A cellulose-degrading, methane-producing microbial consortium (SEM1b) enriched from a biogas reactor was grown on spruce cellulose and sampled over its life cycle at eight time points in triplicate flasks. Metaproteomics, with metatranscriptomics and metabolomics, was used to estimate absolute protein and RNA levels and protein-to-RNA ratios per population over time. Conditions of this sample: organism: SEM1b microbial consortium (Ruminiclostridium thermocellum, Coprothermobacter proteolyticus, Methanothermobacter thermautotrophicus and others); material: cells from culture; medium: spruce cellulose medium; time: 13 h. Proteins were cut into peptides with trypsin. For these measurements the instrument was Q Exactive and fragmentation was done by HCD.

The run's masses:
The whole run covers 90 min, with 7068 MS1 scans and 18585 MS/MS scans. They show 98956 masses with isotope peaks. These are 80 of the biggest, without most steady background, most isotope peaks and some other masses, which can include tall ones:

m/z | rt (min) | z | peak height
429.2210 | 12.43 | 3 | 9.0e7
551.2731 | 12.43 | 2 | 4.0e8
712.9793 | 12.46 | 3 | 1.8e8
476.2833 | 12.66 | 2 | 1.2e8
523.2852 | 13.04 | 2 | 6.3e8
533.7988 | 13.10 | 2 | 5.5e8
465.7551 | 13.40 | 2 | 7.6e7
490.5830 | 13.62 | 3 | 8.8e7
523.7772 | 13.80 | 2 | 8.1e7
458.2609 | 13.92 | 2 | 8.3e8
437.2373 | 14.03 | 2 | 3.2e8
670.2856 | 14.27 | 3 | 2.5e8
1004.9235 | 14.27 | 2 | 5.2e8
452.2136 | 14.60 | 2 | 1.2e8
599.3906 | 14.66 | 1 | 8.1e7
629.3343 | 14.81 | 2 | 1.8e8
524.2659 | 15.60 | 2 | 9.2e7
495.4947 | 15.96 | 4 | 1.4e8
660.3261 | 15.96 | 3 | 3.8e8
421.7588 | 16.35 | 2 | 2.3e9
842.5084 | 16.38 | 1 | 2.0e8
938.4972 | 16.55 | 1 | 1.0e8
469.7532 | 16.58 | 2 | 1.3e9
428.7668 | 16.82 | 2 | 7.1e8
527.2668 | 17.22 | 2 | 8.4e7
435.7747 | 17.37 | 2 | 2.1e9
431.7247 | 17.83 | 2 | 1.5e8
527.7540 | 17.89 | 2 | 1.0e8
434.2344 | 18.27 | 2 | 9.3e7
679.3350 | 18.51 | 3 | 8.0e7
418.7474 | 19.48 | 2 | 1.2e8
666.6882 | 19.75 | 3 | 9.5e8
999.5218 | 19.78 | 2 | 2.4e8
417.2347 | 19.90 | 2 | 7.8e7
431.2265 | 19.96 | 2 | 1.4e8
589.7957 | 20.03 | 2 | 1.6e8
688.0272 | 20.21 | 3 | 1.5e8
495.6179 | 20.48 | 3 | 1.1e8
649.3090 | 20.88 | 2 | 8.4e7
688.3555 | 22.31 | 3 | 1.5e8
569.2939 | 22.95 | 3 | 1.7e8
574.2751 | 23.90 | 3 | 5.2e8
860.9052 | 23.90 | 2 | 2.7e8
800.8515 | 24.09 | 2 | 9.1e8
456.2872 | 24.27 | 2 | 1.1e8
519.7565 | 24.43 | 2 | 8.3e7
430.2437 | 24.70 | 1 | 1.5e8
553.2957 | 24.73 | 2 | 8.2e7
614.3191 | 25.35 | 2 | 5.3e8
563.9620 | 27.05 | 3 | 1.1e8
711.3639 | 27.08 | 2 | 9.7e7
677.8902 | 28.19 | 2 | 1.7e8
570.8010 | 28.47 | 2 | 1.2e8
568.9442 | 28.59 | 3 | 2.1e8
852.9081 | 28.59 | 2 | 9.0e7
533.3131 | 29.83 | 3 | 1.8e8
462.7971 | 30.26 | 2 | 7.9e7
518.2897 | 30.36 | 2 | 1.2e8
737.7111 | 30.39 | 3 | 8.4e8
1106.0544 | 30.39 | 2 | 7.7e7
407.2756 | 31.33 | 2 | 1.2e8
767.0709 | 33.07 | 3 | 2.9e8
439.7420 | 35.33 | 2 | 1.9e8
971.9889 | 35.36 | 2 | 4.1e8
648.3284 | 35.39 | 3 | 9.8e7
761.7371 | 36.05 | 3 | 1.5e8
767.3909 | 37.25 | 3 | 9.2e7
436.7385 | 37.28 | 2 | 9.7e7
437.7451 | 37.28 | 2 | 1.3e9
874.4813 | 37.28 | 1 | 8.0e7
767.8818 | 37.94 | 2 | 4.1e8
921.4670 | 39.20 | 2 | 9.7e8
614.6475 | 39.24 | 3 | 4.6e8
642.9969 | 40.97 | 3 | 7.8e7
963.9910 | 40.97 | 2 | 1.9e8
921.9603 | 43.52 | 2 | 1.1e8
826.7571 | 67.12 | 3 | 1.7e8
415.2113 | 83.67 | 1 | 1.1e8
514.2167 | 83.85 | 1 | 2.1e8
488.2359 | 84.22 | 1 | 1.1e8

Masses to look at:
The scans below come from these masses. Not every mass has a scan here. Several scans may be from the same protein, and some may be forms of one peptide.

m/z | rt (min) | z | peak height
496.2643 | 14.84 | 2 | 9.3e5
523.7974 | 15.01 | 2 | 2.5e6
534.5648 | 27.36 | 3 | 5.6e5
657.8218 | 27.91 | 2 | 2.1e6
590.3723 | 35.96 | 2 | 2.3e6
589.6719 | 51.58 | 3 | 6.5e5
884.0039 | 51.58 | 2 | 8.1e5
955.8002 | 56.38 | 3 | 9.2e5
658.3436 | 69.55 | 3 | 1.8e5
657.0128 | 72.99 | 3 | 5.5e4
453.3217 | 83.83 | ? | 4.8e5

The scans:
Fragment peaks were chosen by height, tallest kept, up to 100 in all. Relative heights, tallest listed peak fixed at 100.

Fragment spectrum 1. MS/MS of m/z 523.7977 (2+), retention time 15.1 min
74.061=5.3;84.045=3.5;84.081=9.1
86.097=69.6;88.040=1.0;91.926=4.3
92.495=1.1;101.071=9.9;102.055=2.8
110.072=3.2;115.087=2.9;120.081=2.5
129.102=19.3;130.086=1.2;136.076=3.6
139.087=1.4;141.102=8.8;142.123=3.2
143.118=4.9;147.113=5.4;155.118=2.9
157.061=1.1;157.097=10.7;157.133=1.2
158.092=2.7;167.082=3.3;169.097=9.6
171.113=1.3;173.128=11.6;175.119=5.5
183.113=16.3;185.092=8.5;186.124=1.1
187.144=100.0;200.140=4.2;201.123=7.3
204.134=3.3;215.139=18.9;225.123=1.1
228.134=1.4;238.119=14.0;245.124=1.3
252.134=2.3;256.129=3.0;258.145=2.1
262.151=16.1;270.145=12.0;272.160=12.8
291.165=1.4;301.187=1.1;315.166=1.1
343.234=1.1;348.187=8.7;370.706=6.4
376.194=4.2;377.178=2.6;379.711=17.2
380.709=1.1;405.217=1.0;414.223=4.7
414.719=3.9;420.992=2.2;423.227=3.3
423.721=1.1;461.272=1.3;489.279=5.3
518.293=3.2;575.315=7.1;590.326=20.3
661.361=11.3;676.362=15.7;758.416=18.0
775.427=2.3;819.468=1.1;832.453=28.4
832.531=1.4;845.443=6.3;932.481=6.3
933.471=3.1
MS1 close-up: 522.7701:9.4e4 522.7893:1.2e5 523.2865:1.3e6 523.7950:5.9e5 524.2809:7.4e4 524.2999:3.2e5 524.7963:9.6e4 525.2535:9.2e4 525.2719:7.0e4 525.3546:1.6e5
Top hit: TIGVTGGIGSGK
Confidence in the match: confident
Source protein: Dephospho-CoA kinase (coaE, A3DDU0, Acetivibrio thermocellus)
Labelled peaks:
74.06 a1
84.08 Imm-K-NH3
86.10 Imm-L/I
129.10 y1-H2O
130.09 y1-NH3
143.12 internal IG-CO
147.11 y1
157.10 internal GV
171.11 internal IG
173.13 internal VT-CO
183.11 internal VT-H2O
186.12 y2-H2O
187.14 a2
201.12 internal VT
204.13 y2
215.14 b2
228.13 internal GGI
258.15 internal GVT
272.16 b3
291.17 y3
315.17 internal GVTG
348.19 y4
461.27 y5
518.29 y6
575.32 y7
676.36 y8
775.43 y9
832.45 y10

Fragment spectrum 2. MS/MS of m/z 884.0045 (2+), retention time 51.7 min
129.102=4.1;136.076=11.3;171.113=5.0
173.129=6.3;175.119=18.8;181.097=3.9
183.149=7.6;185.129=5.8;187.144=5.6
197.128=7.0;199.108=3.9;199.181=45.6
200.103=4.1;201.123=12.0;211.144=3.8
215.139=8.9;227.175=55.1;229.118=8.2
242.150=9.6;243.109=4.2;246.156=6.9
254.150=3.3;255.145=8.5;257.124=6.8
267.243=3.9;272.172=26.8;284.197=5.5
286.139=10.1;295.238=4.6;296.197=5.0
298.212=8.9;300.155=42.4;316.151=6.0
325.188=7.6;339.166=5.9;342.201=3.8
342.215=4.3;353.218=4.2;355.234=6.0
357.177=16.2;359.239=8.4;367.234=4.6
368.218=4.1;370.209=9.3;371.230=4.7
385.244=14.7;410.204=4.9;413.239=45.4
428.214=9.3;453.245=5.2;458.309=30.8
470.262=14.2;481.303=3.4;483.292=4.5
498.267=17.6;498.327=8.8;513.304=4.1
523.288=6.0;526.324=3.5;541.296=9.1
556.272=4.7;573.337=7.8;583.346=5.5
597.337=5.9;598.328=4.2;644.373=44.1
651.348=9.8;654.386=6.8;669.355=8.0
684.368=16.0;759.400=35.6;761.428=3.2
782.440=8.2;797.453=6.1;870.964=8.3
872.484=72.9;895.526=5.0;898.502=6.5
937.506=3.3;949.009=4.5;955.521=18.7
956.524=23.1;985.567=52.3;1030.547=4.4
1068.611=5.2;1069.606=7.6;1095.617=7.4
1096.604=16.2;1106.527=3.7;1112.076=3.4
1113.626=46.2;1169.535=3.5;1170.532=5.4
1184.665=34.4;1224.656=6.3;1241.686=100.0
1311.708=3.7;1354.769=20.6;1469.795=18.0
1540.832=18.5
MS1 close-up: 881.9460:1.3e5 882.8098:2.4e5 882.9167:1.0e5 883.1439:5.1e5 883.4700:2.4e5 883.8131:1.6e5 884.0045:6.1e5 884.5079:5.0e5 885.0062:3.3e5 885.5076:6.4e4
Top hit: ILADLGAQIIDADVIAR
Confidence in the match: confident
Source protein: Dephospho-CoA kinase (coaE, A3DDU0, Acetivibrio thermocellus)
Labelled peaks:
171.11 internal LG
175.12 y1
185.13 internal LA
199.18 a2
200.10 internal AQ
201.12 internal DL-CO
227.18 b2
229.12 internal DL
242.15 internal QI
246.16 y2
257.12 internal GAQ
284.20 internal VIA
286.14 internal DLG
298.21 b3
300.16 internal LAD
342.20 internal IID
342.22 y3-NH3
355.23 internal QII
357.18 internal ADLG
359.24 y3
370.21 internal LGAQ
385.24 a4
413.24 b4
458.31 y4
470.26 internal QIID
498.33 a5
526.32 b5
573.34 y5
583.35 b6
644.37 y6
654.39 b7
759.40 y7
782.44 b8
872.48 y8
895.53 b9
985.57 y9
1095.62 y10-H2O
1096.60 y10-NH3
1113.63 y10
1184.67 y11
1224.66 y12-NH3
1241.69 y12
1354.77 y13
1469.80 y14
1540.83 y15

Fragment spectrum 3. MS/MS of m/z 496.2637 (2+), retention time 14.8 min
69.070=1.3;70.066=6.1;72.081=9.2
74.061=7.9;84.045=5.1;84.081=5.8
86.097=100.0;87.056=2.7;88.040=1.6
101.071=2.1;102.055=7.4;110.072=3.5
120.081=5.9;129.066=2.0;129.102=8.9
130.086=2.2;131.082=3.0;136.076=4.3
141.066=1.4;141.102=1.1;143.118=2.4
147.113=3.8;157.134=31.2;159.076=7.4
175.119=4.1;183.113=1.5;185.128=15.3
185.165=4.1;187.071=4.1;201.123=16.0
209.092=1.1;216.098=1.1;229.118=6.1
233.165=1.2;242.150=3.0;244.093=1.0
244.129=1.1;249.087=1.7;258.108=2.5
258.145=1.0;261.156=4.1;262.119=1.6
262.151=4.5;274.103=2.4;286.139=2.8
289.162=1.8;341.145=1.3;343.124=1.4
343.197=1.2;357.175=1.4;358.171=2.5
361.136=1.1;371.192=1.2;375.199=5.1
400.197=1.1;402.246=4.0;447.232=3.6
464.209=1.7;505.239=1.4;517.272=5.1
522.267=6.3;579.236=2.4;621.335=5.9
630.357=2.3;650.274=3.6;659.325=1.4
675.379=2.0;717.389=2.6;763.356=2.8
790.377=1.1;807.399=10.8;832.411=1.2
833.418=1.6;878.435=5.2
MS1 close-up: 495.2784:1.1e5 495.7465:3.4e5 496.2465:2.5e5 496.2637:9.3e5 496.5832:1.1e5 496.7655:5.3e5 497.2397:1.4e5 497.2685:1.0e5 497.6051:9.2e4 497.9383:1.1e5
Top hit: LAGEVFNNK
Confidence in the match: confident
Source protein: Dephospho-CoA kinase (coaE, A3DDU0, Acetivibrio thermocellus)
Labelled peaks:
72.08 Imm-V
84.05 Imm-E-H2O
84.08 Imm-K-NH3
86.10 Imm-L/I
87.06 Imm-N
101.07 internal AG-CO
102.06 Imm-E
120.08 Imm-F
129.07 internal AG
129.10 y1-H2O
130.09 y1-NH3
147.11 y1
157.13 a2
159.08 internal GE-CO
185.13 b2
187.07 internal GE
201.12 internal EV-CO
229.12 internal EV
242.15 b3
244.13 y2-NH3
258.11 internal AGE
261.16 y2
262.12 internal FN
286.14 internal GEV
343.20 a4
357.18 internal AGEV
358.17 y3-NH3
371.19 b4
375.20 y3
505.24 y4-NH3
522.27 y4
621.34 y5
790.38 y7-NH3
807.40 y7
878.44 y8

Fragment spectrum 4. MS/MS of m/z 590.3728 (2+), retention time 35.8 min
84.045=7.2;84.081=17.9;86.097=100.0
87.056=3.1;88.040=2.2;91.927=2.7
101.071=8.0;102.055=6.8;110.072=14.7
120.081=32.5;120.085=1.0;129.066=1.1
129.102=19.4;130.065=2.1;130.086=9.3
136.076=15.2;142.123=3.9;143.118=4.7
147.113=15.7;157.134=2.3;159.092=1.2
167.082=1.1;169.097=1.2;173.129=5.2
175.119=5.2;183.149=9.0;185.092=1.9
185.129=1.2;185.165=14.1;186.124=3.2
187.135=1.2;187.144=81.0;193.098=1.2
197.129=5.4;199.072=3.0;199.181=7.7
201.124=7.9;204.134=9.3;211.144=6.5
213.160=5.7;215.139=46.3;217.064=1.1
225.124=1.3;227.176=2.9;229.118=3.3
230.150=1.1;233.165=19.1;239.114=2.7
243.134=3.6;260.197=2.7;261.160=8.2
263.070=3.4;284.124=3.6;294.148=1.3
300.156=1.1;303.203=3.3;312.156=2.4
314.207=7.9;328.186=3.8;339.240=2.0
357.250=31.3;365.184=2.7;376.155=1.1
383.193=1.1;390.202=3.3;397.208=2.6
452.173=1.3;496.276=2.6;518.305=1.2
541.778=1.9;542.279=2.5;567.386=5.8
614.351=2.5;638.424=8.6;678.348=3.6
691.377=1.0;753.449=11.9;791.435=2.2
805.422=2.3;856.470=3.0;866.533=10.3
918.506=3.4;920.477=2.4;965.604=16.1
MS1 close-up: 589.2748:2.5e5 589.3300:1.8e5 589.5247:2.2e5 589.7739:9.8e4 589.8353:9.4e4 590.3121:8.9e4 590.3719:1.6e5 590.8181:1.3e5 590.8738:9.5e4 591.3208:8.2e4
Top hit: TIVIDAPIPIK
Confidence in the match: confident
Source protein: Dephospho-CoA kinase (coaE, A3DDU0, Acetivibrio thermocellus)
Labelled peaks:
84.08 Imm-K-NH3
86.10 Imm-L/I
88.04 Imm-D
129.10 y1-H2O
130.09 y1-NH3
147.11 y1
169.10 internal AP
183.15 internal PI-CO
185.17 internal IV-CO
187.14 a2
197.13 b2-H2O
201.12 internal ID-CO
211.14 internal PI
213.16 internal IV
215.14 b2
229.12 internal ID
260.20 y2
284.12 internal DAP
300.16 internal IDA
314.21 b3
328.19 internal VID
339.24 y3-H2O
357.25 y3
397.21 internal IDAP
567.39 y5
638.42 y6
753.45 y7
866.53 y8
965.60 y9

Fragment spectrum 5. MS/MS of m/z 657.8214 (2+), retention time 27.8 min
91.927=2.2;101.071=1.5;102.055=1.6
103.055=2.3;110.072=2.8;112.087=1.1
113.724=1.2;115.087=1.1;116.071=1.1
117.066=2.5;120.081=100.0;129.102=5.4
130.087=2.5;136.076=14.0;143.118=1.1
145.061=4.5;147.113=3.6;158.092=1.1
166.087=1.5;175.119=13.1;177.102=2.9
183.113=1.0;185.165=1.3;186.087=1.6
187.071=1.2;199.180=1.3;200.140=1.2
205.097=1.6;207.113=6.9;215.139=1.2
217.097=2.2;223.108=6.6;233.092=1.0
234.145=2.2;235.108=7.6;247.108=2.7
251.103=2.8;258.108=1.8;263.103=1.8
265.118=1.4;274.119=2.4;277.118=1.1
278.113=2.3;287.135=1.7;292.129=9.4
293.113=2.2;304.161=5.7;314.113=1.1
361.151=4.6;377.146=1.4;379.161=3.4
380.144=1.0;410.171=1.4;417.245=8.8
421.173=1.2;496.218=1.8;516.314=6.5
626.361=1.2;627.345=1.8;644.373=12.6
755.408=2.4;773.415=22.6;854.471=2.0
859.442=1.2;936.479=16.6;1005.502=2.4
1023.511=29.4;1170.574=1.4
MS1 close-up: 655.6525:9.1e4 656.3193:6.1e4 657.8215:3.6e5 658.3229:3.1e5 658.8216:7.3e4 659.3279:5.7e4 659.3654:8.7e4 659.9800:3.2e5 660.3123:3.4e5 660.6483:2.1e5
Top hit: SGFSYEQVLER
Confidence in the match: confident
Source protein: Dephospho-CoA kinase (coaE, A3DDU0, Acetivibrio thermocellus)
Labelled peaks:
101.07 Imm-Q
102.06 Imm-E
112.09 Imm-R-NH3
117.07 a2
120.08 Imm-F
136.08 Imm-Y
145.06 b2
158.09 y1-NH3
175.12 y1
177.10 internal GF-CO
205.10 internal GF
207.11 internal FS-CO
217.10 internal FS-H2O
223.11 internal SY-CO
233.09 internal SY-H2O
235.11 internal FS
251.10 internal SY
258.11 internal EQ
265.12 internal YE-CO
274.12 b3-H2O
287.14 y2-NH3
292.13 b3
293.11 internal YE
304.16 y2
361.15 b4-H2O
379.16 b4
380.14 internal SYE
417.25 y3
421.17 internal YEQ
516.31 y4
626.36 y5-H2O
627.35 y5-NH3
644.37 y5
755.41 y6-H2O
773.42 y6
936.48 y7
1005.50 y8-H2O
1023.51 y8
1170.57 y9

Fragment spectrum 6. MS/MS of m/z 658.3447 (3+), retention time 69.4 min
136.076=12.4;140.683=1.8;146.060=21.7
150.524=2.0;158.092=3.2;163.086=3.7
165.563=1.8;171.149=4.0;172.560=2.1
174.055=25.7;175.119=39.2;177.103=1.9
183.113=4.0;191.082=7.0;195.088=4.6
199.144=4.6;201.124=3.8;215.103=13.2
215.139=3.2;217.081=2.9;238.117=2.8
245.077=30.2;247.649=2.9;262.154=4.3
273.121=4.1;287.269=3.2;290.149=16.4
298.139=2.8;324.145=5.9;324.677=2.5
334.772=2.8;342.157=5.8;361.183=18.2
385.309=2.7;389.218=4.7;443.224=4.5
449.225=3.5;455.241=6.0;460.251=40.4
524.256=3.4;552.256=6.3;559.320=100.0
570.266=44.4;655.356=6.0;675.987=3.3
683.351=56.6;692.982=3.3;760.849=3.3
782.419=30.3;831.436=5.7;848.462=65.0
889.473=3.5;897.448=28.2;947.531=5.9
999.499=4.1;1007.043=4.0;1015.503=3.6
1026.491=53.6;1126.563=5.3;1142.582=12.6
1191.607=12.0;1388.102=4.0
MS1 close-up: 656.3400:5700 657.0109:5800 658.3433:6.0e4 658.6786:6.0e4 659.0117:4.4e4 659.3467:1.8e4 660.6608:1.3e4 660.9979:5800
Top hit: HGFLDIVDEVW(kyn)VVVADR
Confidence in the match: probable
Source protein: Dephospho-CoA kinase (coaE, A3DDU0, Acetivibrio thermocellus)
Labelled peaks:
158.09 y1-NH3
171.15 internal VV-CO
175.12 y1
195.09 b2
199.14 internal VV
215.10 internal VD
217.08 internal DE-CO
245.08 internal DE
273.12 y2-NH3
290.15 y2
324.15 b3-H2O
342.16 b3
361.18 y3
389.22 internal VW(kyn)V
443.22 y4-NH3
449.23 b8++
455.24 b4
460.25 y4
552.26 b5-H2O
559.32 y5
570.27 b5
655.36 a6
683.35 b6
782.42 b7
831.44 y7-NH3
848.46 y7
897.45 b8
947.53 y8
1026.49 b9
1191.61 y10

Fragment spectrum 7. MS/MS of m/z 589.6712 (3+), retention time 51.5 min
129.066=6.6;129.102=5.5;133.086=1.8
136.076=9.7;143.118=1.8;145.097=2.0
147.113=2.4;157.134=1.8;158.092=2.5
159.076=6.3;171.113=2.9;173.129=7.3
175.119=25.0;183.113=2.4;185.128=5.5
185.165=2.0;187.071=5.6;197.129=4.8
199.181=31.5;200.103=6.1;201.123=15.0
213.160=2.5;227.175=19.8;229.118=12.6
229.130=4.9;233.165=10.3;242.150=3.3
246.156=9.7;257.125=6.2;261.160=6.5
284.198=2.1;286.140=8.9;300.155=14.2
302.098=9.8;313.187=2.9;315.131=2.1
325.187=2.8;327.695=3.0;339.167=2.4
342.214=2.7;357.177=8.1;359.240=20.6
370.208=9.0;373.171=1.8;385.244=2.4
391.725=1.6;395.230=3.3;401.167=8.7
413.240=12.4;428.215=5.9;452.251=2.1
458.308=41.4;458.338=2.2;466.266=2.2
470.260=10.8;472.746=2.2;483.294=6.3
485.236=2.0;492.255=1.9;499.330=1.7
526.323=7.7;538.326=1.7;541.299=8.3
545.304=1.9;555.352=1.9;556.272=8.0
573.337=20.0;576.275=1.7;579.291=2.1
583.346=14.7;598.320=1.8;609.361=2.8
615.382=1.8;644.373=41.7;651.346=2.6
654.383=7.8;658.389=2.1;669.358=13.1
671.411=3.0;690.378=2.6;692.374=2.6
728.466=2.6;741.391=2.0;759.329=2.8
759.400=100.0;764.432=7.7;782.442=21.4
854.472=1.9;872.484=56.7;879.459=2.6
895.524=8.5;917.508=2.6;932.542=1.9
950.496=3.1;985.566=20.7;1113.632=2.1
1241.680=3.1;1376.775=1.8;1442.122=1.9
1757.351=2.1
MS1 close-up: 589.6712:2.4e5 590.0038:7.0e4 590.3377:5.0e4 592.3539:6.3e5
The same neutral mass as scan 2, at another charge and at about the same time. Shared peaks include that scan's y4, y5, y6, y7, y8, y9, y10 and y12.
Top hit: ILADLGAQIIDADVIAR
Confidence in the match: confident
Source protein: Dephospho-CoA kinase (coaE, A3DDU0, Acetivibrio thermocellus)
Labelled peaks:
129.07 internal GA
143.12 internal LG-CO
157.13 internal LA-CO
158.09 y1-NH3
159.08 internal AD-CO
171.11 internal LG
175.12 y1
185.13 internal LA
185.17 internal VI-CO
187.07 internal AD
199.18 a2
200.10 internal AQ
201.12 internal DL-CO
213.16 internal VI
227.18 b2
229.12 internal DL
229.13 y2-NH3
242.15 internal QI
246.16 y2
257.13 internal GAQ
284.20 internal VIA
286.14 internal DLG
300.16 internal LAD
302.10 internal DAD
313.19 internal AQI
342.21 y3-NH3
357.18 internal ADLG
359.24 y3
370.21 internal LGAQ
385.24 a4
395.23 b4-H2O
401.17 internal DADV
413.24 b4
458.31 y4
470.26 internal QIID
526.32 b5
555.35 a6
573.34 y5
583.35 b6
644.37 y6
654.38 b7
741.39 y7-H2O
759.40 y7
764.43 b8-H2O
782.44 b8
854.47 y8-H2O
872.48 y8
895.52 b9
985.57 y9
1113.63 y10
1241.68 y12

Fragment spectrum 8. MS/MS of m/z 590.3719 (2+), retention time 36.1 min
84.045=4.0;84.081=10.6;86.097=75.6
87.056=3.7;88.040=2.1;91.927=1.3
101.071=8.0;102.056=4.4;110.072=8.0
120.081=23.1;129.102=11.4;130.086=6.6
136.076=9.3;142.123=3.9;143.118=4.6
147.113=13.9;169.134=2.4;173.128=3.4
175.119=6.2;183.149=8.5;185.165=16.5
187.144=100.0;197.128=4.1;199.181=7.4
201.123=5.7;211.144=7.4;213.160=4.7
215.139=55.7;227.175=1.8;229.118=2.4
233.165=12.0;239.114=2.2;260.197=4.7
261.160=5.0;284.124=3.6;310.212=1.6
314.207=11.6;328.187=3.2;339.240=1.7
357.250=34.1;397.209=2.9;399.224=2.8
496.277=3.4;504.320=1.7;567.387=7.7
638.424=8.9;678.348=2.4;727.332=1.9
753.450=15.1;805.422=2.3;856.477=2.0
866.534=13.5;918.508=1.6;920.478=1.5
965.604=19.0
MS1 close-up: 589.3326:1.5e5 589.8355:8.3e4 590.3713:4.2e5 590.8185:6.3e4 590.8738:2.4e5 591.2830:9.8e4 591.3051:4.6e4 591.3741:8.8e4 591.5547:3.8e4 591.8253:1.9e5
The same precursor as scan 4 and at about the same time. The peaks in common include that scan's y1, y2, y3, y5, y6, y7, y8 and y9.
Top hit: TIVIDAPIPIK
Confidence in the match: confident
Source protein: Dephospho-CoA kinase (coaE, A3DDU0, Acetivibrio thermocellus)
Labelled peaks:
84.08 Imm-K-NH3
86.10 Imm-L/I
88.04 Imm-D
129.10 y1-H2O
130.09 y1-NH3
147.11 y1
183.15 internal PI-CO
185.17 internal IV-CO
187.14 a2
197.13 b2-H2O
201.12 internal ID-CO
211.14 internal PI
213.16 internal IV
215.14 b2
229.12 internal ID
260.20 y2
284.12 internal DAP
314.21 b3
328.19 internal VID
339.24 y3-H2O
357.25 y3
397.21 internal IDAP
399.22 internal VIDA
567.39 y5
638.42 y6
753.45 y7
866.53 y8
965.60 y9

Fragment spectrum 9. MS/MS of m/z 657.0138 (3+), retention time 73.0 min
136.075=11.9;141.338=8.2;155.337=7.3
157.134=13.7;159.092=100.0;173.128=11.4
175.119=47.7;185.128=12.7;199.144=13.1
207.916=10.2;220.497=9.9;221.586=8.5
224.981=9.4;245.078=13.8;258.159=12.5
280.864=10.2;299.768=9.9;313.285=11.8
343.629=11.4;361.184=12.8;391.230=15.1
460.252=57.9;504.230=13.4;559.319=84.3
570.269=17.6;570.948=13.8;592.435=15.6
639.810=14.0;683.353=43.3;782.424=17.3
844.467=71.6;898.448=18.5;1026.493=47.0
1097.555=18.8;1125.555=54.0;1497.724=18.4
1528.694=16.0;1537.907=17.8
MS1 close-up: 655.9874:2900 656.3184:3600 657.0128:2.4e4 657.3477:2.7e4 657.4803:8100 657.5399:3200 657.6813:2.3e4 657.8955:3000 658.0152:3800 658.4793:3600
Against scan 6, the neutral mass is about 3.99 Da lighter. The peaks in common include scan 6's b5, b6, b7, b9, y1, y3, y4 and y5. Moved by the same mass: that scan's y7 to 844.47.
Top hit: HGFLDIVDEVWVVVADR
Confidence in the match: confident
Source protein: Dephospho-CoA kinase (coaE, A3DDU0, Acetivibrio thermocellus)
Labelled peaks:
159.09 Imm-W
175.12 y1
199.14 internal VV
245.08 internal DE
361.18 y3
460.25 y4
559.32 y5
570.27 b5
683.35 b6
782.42 b7
844.47 y7
1026.49 b9
1125.56 b10

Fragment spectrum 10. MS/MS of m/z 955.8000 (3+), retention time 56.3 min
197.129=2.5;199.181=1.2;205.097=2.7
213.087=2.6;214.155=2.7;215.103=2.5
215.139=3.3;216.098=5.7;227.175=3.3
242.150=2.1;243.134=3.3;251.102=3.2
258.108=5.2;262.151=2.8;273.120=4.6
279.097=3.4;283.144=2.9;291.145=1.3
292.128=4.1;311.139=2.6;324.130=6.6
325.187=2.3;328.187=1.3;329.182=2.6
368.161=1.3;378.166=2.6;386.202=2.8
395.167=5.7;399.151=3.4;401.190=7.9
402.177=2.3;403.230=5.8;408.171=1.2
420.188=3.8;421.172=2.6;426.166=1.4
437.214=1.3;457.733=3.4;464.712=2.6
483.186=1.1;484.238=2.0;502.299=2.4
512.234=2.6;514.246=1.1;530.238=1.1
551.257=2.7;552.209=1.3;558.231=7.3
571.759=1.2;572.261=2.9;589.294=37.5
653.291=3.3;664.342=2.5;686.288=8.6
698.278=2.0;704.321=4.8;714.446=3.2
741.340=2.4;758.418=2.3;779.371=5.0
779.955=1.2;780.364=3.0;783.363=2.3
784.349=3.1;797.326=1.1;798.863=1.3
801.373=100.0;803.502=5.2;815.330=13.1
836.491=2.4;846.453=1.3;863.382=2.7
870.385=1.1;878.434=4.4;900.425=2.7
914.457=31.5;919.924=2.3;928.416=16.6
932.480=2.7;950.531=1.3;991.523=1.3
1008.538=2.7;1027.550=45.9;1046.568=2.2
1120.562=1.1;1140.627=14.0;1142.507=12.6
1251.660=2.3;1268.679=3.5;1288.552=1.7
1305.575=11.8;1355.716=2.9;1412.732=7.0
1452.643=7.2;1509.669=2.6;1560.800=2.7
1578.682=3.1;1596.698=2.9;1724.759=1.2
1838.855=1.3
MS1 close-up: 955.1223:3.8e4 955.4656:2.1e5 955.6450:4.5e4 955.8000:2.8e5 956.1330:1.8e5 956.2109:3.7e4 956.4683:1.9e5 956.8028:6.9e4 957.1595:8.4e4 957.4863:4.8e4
Top hit: GHEAYQEIVDYFGSQILLPDGEIDR at M+1
Confidence in the match: confident
Source protein: Dephospho-CoA kinase (coaE, A3DDU0, Acetivibrio thermocellus)
Labelled peaks:
199.18 internal IL-CO
205.10 internal FG
213.09 internal PD
214.16 internal QI-CO
215.10 internal VD
215.14 internal EI-CO
216.10 internal SQ
227.18 internal IL
242.15 internal QI
243.13 internal EI
251.10 internal DY-CO
258.11 internal QE
273.12 y2-NH3
279.10 internal DY
283.14 internal YF-CO
292.13 internal YQ
311.14 internal YF
324.13 b3
328.19 internal IVD
329.18 internal SQI
368.16 internal YFG
378.17 internal VDY
386.20 y3-NH3
395.17 b4
399.15 internal PDGE
401.19 y7++
403.23 y3
408.17 b7++
420.19 internal FGSQ
421.17 internal YQE
426.17 internal DYF
457.73 y8++
464.71 b8++
483.19 internal DYFG
512.23 internal PDGEI
514.25 b9++
530.24 a5
558.23 b5
571.76 b10++
572.26 b10++ isotope
589.29 y5
653.29 b11++
686.29 b6
704.32 y6
783.36 y7-H2O
784.35 y7-NH3
797.33 b7-H2O
801.37 y7
815.33 b7
900.43 a8
914.46 y8
928.42 b8
1027.55 y9
1140.63 y10
1142.51 b10
1251.66 y11-NH3
1268.68 y11
1288.55 b11-NH3
1305.58 b11
1355.72 y12
1412.73 y13
1452.64 b12
1509.67 b13
1578.68 b14-H2O
1596.70 b14
1724.76 b15

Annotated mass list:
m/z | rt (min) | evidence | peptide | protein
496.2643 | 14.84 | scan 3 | LAGEVFNNK | coaE
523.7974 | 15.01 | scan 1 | TIGVTGGIGSGK | coaE
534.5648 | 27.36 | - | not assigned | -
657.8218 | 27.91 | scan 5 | SGFSYEQVLER | coaE
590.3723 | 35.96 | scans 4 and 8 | TIVIDAPIPIK | coaE
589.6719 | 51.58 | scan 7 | ILADLGAQIIDADVIAR | coaE
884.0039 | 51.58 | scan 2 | ILADLGAQIIDADVIAR | coaE
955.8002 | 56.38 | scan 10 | GHEAYQEIVDYFGSQILLPDGEIDR at M+1 | coaE
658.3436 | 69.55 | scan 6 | HGFLDIVDEVW(kyn)VVVADR | coaE
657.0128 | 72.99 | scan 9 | HGFLDIVDEVWVVVADR | coaE
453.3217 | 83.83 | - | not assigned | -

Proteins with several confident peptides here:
- Scans 1, 2, 3, 4, 5, 6, 7, 8, 9 and 10: 7 peptides of Dephospho-CoA kinase (coaE, A3DDU0, Acetivibrio thermocellus). These scans cover residues 3-14, 20-36, 42-66, 69-77, 108-135 and 146-156 of its 195 residues.